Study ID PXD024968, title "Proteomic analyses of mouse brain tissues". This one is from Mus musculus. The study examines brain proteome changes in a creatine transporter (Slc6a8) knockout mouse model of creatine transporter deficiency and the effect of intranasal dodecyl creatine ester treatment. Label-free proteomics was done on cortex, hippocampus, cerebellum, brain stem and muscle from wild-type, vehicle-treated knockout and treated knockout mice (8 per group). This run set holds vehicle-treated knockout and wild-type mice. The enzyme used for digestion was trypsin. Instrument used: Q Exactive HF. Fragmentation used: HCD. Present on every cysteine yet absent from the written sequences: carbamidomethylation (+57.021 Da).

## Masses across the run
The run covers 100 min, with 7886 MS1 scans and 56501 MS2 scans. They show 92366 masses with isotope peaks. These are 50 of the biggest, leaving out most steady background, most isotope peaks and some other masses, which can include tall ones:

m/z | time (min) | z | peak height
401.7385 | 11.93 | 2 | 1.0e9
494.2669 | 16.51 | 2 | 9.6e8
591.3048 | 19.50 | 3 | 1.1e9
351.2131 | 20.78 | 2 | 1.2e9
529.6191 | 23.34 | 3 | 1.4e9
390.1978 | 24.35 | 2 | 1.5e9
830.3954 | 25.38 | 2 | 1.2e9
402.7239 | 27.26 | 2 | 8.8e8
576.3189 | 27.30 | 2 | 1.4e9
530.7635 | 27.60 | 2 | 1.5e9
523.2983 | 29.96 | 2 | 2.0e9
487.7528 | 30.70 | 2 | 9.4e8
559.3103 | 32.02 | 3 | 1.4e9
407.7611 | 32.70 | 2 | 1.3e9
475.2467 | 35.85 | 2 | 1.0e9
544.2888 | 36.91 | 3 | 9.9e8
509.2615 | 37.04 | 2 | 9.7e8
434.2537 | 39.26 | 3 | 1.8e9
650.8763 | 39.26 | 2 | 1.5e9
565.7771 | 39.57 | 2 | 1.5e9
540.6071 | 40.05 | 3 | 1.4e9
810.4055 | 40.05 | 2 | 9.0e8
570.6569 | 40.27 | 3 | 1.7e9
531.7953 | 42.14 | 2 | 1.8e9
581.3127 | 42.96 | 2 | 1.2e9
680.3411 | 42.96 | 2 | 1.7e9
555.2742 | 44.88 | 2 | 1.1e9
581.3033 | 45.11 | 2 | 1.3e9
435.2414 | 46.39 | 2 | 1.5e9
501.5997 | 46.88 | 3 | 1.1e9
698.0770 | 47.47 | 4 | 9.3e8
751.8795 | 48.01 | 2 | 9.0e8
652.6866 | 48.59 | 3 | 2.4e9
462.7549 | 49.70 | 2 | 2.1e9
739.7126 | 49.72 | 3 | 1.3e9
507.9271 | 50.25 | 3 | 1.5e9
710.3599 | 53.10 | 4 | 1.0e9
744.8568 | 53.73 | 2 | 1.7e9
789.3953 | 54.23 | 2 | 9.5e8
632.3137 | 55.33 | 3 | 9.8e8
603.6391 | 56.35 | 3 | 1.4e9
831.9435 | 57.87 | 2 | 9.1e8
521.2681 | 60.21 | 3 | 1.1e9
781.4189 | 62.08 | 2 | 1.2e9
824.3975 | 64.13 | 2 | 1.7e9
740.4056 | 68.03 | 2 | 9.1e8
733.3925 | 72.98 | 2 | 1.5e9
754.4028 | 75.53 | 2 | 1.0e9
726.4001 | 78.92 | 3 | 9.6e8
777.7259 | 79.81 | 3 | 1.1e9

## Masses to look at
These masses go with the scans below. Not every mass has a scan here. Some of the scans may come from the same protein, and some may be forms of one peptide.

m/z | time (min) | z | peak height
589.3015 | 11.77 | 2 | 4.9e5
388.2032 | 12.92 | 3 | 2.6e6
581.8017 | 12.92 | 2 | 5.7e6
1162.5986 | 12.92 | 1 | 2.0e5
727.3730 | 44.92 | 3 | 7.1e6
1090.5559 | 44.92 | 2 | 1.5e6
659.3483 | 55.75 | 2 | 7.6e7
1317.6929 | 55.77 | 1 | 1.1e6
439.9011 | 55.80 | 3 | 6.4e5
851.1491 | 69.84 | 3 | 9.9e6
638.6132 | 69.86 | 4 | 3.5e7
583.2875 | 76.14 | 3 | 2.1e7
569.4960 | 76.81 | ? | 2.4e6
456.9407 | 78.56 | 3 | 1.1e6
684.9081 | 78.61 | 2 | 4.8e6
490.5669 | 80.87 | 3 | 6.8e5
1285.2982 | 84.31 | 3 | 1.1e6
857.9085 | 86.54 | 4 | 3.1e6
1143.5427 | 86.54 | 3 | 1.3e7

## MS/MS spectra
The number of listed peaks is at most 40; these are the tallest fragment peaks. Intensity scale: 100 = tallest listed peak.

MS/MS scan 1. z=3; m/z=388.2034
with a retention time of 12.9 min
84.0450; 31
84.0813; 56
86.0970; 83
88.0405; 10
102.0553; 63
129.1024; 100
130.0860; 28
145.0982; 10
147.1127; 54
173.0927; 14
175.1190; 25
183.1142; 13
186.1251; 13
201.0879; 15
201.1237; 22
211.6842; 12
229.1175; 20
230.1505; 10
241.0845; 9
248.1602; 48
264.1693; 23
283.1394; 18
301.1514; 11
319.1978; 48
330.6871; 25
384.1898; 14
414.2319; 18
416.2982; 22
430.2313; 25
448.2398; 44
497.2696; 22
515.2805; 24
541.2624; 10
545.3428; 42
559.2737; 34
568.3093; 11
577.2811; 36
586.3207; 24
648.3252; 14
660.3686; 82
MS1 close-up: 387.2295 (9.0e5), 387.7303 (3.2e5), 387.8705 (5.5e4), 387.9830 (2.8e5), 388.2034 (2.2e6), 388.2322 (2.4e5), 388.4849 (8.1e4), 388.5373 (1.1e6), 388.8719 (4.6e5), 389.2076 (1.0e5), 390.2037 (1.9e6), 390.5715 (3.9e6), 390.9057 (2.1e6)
Best hit: DGKITAEEATK
Confidence in the match: 0.99
Could also be: none
Protein: ATP-dependent 6-phosphofructokinase, muscle type (Pfkm, P47857)
Annotated peaks: imm E-H2O 84.0450, imm K-NH3 84.0813, imm L/I 86.0970, a1 88.0405, imm E 102.0553, y1-H2O 129.1024, y1-NH3 130.0860, int TA-CO 145.0982, y1 147.1127, int TA 173.0927, int GK 186.1251, int AE 201.0879, y2-H2O 230.1505, y2 248.1602, b3-H2O 283.1394, b3 301.1514, y3 319.1978, b4 414.2319, y4-H2O 430.2313, y4 448.2398, b5-H2O 497.2696, b5 515.2805, y5-H2O 559.2737, b6-H2O 568.3093, y5 577.2811, b6 586.3207, y6 648.3252

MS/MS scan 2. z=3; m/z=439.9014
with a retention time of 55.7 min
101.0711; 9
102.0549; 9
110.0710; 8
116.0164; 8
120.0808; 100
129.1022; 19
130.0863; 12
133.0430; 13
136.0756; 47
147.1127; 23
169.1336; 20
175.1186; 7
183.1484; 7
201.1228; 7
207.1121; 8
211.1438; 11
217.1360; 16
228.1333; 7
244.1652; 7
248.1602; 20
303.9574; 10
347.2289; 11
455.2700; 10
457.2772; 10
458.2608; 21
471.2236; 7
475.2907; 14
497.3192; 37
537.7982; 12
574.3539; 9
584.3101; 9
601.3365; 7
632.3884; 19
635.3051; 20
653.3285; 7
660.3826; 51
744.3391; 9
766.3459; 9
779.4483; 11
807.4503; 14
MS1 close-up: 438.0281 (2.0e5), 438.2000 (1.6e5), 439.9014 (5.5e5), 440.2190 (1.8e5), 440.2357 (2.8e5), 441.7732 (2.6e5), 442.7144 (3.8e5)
Best hit: LPLMECVQVTK
Confidence in the match: 0.99
Could also be: none
Protein: ATP-dependent 6-phosphofructokinase, muscle type (Pfkm, P47857) (or a close relative)
Annotated peaks: imm Q 101.0711, imm E 102.0549, y1-H2O 129.1022, y1-NH3 130.0863, imm C(cam) 133.0430, y1 147.1127, a2 183.1484, b2 211.1438, y2 248.1602, y3 347.2289, b4 455.2700, y4-H2O 457.2772, y4-NH3 458.2608, int PLME 471.2236, y4 475.2907, y5 574.3539, b5 584.3101, b6 744.3391

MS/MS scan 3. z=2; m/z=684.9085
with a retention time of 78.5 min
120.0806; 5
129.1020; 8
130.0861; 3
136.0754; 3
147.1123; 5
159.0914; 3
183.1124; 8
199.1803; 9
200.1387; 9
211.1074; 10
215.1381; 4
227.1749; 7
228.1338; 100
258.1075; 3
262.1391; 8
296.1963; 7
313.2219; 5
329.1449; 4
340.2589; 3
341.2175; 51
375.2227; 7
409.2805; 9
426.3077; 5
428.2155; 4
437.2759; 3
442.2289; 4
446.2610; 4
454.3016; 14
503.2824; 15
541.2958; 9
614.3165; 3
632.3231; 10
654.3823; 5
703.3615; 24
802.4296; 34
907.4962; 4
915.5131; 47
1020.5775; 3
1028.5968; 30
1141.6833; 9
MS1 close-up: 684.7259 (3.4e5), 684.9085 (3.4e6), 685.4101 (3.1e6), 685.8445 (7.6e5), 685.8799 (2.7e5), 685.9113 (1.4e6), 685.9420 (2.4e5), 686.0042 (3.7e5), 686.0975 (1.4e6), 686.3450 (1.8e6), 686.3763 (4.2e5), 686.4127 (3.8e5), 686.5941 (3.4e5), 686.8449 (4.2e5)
Best hit: LNIIIVAEGAIDK
Confidence in the match: 0.99
Could also be: none
Protein: ATP-dependent 6-phosphofructokinase, muscle type (Pfkm, P47857)
Annotated peaks: y1-H2O 129.1020, y1-NH3 130.0861, y1 147.1123, int II-CO 199.1803, a2 200.1387, b2-NH3 211.1074, int II 227.1749, b2 228.1338, int AEG 258.1075, y2 262.1391, a3 313.2219, int AEGA 329.1449, int III 340.2589, b3 341.2175, y3 375.2227, a4 426.3077, b4-NH3 437.2759, y4 446.2610, b4 454.3016, y5 503.2824, y6-H2O 614.3165, y6 632.3231, y7 703.3615, y8 802.4296, y9 915.5131, y10 1028.5968, y11 1141.6833

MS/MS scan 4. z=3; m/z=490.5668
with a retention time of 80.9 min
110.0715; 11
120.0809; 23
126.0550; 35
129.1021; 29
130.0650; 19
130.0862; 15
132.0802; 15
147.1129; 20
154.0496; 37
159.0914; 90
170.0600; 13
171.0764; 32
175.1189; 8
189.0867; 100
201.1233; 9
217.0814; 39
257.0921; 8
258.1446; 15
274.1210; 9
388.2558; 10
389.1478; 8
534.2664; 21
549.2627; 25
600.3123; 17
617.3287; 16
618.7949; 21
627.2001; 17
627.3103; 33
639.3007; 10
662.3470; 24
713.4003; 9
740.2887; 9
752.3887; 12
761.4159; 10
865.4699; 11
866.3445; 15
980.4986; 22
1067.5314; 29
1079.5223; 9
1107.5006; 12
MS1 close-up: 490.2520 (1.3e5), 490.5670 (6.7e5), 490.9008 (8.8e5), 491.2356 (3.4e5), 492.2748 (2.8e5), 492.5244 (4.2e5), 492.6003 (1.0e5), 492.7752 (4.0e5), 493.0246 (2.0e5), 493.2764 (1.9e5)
Best hit: SEWSDLLNDLQK plus a sodium ion in place of a proton (+21.982 Da), site not determined
Confidence in the match: 0.90
Could also be: none
Protein: ATP-dependent 6-phosphofructokinase, muscle type (Pfkm, P47857)
Annotated peaks: y1-H2O 129.1021, y1-NH3 130.0862, y1 147.1129, imm W 159.0914, a2 189.0867, b2 217.0814, y2-NH3 258.1446, y3 388.2558, y9^2 534.2664, y10-NH3^2 618.7949, y10^2 627.3103, y5 639.3007, y6 752.3887, y7 865.4699, y8 980.4986, y9 1067.5314

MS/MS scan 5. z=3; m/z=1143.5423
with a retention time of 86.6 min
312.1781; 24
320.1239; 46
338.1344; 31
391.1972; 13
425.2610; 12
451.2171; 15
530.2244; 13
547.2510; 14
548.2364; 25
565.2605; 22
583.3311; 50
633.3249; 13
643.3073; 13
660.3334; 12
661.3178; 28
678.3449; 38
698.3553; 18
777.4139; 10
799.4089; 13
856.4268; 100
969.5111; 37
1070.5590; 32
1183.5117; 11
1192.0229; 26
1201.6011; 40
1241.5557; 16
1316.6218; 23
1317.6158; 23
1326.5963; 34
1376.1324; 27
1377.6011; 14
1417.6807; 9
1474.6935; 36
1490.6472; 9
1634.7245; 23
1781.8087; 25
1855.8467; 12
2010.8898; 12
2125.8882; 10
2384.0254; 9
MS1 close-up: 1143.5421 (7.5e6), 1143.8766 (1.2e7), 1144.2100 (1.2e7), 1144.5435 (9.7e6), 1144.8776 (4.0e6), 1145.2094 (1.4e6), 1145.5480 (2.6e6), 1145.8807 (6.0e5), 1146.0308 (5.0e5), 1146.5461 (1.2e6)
Best hit: SSYLNIVGLVGSIDNDFCGTDMTIGTDSALHR
Confidence in the match: 0.99
Could also be: none
Protein: ATP-dependent 6-phosphofructokinase, muscle type (Pfkm, P47857)
Annotated peaks: y2 312.1781, b3-H2O 320.1239, b3 338.1344, y7-H2O^2 391.1972, y3 425.2610, b4 451.2171, b5-H2O 547.2510, b5-NH3 548.2364, b5 565.2605, y5 583.3311, b6-H2O 660.3334, b6-NH3 661.3178, b6 678.3449, y6 698.3553, b7 777.4139, y7 799.4089, y8 856.4268, y9 969.5111, y10 1070.5590, y22-NH3^2 1183.5117, y22^2 1192.0229, y11 1201.6011, y23^2 1241.5557, y12 1316.6218, y12 M+1 1317.6158, y25^2 1326.5963, y26^2 1376.1324, y13 1417.6807, y14 1474.6935, y15 1634.7245, y16 1781.8087, y19 2125.8882

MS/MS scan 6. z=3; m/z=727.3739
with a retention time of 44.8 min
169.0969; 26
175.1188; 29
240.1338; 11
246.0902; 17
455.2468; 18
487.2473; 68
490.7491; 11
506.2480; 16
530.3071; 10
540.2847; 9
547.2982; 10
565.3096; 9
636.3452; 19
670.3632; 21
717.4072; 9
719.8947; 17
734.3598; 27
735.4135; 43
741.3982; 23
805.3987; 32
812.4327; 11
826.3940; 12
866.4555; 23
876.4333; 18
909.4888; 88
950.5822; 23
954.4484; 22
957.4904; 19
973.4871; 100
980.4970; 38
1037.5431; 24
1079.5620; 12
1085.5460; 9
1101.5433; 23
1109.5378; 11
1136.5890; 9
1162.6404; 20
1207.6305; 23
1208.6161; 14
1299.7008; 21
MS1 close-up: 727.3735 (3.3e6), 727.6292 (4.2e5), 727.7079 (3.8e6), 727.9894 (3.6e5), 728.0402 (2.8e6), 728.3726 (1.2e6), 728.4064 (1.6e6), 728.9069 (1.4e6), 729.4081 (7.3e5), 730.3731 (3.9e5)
Best hit: GGLHTVAVMNVGAPAAGM[Oxidation]NAAVR
Confidence in the match: 0.99
Could also be: none
Protein: ATP-dependent 6-phosphofructokinase, muscle type (Pfkm, P47857)
Annotated peaks: int AP 169.0969, y1 175.1188, int APA 240.1338, int MN 246.0902, y10-CH4SO^2 455.2468, y10^2 487.2473, b10^2 490.7491, y5 530.3071, b11^2 540.2847, b6-H2O 547.2982, b6 565.3096, b7 636.3452, y7-CH4SO 670.3632, b8-H2O 717.4072, y7 734.3598, b8 735.4135, y8-CH4SO 741.3982, y8 805.3987, y9-CH4SO 812.4327, b9 866.4555, y9 876.4333, y10-CH4SO 909.4888, y10 973.4871, b10 980.4970, y12-CH4SO 1037.5431, b11 1079.5620, y12 1101.5433, b12 1136.5890, b13 1207.6305

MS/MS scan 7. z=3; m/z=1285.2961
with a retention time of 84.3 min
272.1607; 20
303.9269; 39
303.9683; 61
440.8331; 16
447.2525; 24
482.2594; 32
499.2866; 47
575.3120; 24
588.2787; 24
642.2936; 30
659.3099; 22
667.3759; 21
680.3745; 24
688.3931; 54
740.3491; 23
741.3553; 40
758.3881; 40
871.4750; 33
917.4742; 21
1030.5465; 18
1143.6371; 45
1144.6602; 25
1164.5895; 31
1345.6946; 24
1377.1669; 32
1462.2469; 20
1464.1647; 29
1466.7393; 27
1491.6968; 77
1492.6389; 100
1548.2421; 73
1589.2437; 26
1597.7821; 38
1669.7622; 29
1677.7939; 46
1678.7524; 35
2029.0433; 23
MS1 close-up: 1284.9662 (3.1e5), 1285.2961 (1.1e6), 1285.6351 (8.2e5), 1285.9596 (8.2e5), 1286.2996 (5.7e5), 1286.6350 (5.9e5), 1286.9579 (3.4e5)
Best hit: GITNLCVIGGDGSLTGADTFRSEWSDLLNDLQKDGK isolated at M+1
Confidence in the match: 0.90
Could also be: none
Protein: ATP-dependent 6-phosphofructokinase, muscle type (Pfkm, P47857)
Annotated peaks: b3 272.1607, y4 447.2525, b5-NH3 482.2594, b5 499.2866, y5 575.3120, b6-NH3 642.2936, b6 659.3099, y6 688.3931, b7-NH3 741.3553, b7 758.3881, b8 871.4750, y8 917.4742, y9 1030.5465, y10 1143.6371, y12 1345.6946, y25^2 1377.1669, y28^2 1491.6968, y29^2 1548.2421, y30-NH3^2 1589.2437, y30^2 1597.7821, y31^2 1677.7939

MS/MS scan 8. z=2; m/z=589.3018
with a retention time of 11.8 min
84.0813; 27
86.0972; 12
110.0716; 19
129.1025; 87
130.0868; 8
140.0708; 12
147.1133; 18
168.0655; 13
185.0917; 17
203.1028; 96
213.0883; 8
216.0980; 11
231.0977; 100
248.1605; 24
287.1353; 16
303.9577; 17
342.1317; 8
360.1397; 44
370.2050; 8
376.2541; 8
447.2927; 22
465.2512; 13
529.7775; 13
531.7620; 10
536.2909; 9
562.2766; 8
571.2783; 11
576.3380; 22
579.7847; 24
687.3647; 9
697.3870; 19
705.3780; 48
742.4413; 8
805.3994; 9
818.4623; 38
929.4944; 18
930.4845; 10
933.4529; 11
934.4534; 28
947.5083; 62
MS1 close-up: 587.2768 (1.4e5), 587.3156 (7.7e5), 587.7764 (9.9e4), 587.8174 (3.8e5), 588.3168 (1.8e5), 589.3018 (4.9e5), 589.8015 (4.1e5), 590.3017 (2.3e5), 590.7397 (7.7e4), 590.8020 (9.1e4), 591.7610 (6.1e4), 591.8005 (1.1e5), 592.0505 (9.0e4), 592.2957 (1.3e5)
Best hit: TEELEEATKK
Confidence in the match: 0.75
Could also be: something unlisted - 0.25
Annotated peaks: imm K-NH3 84.0813, imm L/I 86.0972, y1-H2O 129.1025, y1-NH3 130.0868, y1 147.1133, a2 203.1028, b2-H2O 213.0883, b2 231.0977, b3-H2O 342.1317, b3 360.1397, y3 376.2541, y4 447.2927, y8-H2O^2 465.2512, y9-H2O^2 529.7775, y5 576.3380, y6-H2O 687.3647, y6 705.3780, y7 818.4623, y8-H2O 929.4944, y8-NH3 930.4845, y8 947.5083

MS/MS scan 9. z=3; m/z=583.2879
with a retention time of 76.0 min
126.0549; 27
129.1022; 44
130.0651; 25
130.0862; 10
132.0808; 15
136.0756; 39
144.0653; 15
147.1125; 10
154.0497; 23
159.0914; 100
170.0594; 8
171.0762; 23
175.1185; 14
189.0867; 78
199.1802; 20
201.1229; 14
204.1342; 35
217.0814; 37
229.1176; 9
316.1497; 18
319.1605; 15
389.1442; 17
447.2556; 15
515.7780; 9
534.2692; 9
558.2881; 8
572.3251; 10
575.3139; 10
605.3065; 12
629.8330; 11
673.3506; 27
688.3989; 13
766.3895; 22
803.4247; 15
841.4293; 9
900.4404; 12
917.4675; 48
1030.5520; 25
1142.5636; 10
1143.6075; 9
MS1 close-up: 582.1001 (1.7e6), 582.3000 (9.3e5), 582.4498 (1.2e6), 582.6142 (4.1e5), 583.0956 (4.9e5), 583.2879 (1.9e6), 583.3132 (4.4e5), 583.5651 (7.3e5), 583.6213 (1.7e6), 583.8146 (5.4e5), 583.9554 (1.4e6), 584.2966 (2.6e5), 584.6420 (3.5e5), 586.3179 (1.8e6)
Relative to scan 4, the neutral mass is about 278.16 Da heavier. Recurring here: scan 4's b2 and y1. Shifted by that mass, divided by the ion's charge: scan 4's y5 to 917.4675 (y8 here), y6 to 1030.5520 (y9 here), y9^2 to 673.3506 (y12^2 here), y10^2 to 766.3895 (y13^2 here).
Best hit: SEWSDLLNDLQKDGK
Confidence in the match: 0.99
Could also be: none
Protein: ATP-dependent 6-phosphofructokinase, muscle type (Pfkm, P47857)
Annotated peaks: y1-H2O 129.1022, y1-NH3 130.0862, y1 147.1125, imm W 159.0914, a2 189.0867, int DL-CO 201.1229, y2 204.1342, b2 217.0814, int DL 229.1176, int SDL 316.1497, y3 319.1605, int WSD 389.1442, y4 447.2556, y9^2 515.7780, y5-NH3 558.2881, y10^2 572.3251, y5 575.3139, y11^2 629.8330, y12^2 673.3506, y6 688.3989, y13^2 766.3895, y7 803.4247, y8-NH3 900.4404, y8 917.4675, y9 1030.5520

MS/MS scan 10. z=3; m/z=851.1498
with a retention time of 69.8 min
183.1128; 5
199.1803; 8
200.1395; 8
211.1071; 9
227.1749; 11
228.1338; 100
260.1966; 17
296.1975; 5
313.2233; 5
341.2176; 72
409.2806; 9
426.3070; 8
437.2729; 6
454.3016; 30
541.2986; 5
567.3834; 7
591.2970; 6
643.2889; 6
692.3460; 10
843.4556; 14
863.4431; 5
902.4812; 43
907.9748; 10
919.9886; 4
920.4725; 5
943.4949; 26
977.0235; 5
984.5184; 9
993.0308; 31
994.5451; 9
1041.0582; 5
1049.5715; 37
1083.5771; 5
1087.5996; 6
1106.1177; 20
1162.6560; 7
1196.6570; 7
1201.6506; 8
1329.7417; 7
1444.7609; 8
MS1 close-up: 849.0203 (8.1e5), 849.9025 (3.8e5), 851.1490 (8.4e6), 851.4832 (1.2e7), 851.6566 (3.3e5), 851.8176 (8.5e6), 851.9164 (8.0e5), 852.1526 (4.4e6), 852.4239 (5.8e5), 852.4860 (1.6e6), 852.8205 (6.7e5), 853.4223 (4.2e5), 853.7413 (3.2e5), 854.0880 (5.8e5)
Relative to scan 3, this peptide measures about 1182.63 Da heavier. The peaks in common include that scan's b2, b3 and b4. Shifted by that mass: that scan's y1 to 1329.7417 (y12 here), y2 to 1444.7609 (y13 here).
Best hit: LNIIIVAEGAIDKNGKPITSEDIK
Confidence in the match: 0.99
Could also be: none
Protein: ATP-dependent 6-phosphofructokinase, muscle type (Pfkm, P47857)
Annotated peaks: int II-CO 199.1803, a2 200.1395, b2-NH3 211.1071, int II 227.1749, b2 228.1338, y2 260.1966, a3 313.2233, b3 341.2176, a4 426.3070, b4-NH3 437.2729, b4 454.3016, b5 567.3834, y5 591.2970, int PITSED 643.2889, y6 692.3460, y16^2 843.4556, y8 902.4812, y17^2 907.9748, y18^2 943.4949, y19-NH3^2 984.5184, y19^2 993.0308, y20-NH3^2 1041.0582, y20^2 1049.5715, y10 1087.5996, y21^2 1106.1177, y22^2 1162.6560, y11 1201.6506, y12 1329.7417, y13 1444.7609

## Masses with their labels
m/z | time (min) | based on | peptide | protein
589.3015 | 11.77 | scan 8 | TEELEEATKK (uncertain) | -
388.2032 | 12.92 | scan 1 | DGKITAEEATK | Pfkm
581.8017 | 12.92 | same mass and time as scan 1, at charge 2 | DGKITAEEATK | Pfkm
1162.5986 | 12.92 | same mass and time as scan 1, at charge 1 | DGKITAEEATK | Pfkm
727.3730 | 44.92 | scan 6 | GGLHTVAVMNVGAPAAGM[Oxidation]NAAVR | Pfkm
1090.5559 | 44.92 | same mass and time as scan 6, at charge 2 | GGLHTVAVMNVGAPAAGM[Oxidation]NAAVR | Pfkm
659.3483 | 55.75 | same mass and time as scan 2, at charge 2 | LPLMECVQVTK | Pfkm (or a close relative)
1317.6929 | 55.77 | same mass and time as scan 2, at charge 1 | LPLMECVQVTK | Pfkm (or a close relative)
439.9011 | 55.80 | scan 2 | LPLMECVQVTK | Pfkm (or a close relative)
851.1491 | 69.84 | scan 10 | LNIIIVAEGAIDKNGKPITSEDIK | Pfkm
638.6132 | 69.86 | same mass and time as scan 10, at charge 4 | LNIIIVAEGAIDKNGKPITSEDIK | Pfkm
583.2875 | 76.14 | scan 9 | SEWSDLLNDLQKDGK | Pfkm
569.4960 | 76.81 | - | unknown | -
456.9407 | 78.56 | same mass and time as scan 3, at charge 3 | LNIIIVAEGAIDK | Pfkm
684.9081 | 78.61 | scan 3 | LNIIIVAEGAIDK | Pfkm
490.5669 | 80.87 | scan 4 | SEWSDLLNDLQK and a sodium ion in place of a proton (+21.982 Da), position not fixed by the fragments | Pfkm
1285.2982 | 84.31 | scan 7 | GITNLCVIGGDGSLTGADTFRSEWSDLLNDLQKDGK isolated at M+1 | Pfkm
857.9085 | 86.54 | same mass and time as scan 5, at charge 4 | SSYLNIVGLVGSIDNDFCGTDMTIGTDSALHR | Pfkm
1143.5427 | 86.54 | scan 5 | SSYLNIVGLVGSIDNDFCGTDMTIGTDSALHR | Pfkm

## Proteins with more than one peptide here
- Scans 1, 2, 3, 4, 5, 6, 7, 9 and 10: 9 peptides of ATP-dependent 6-phosphofructokinase, muscle type (Pfkm, P47857). These scans cover residues 109-184, 257-280, 346-356 and 398-420 of its 780 residues. 1 of the peptides could also come from a close relative.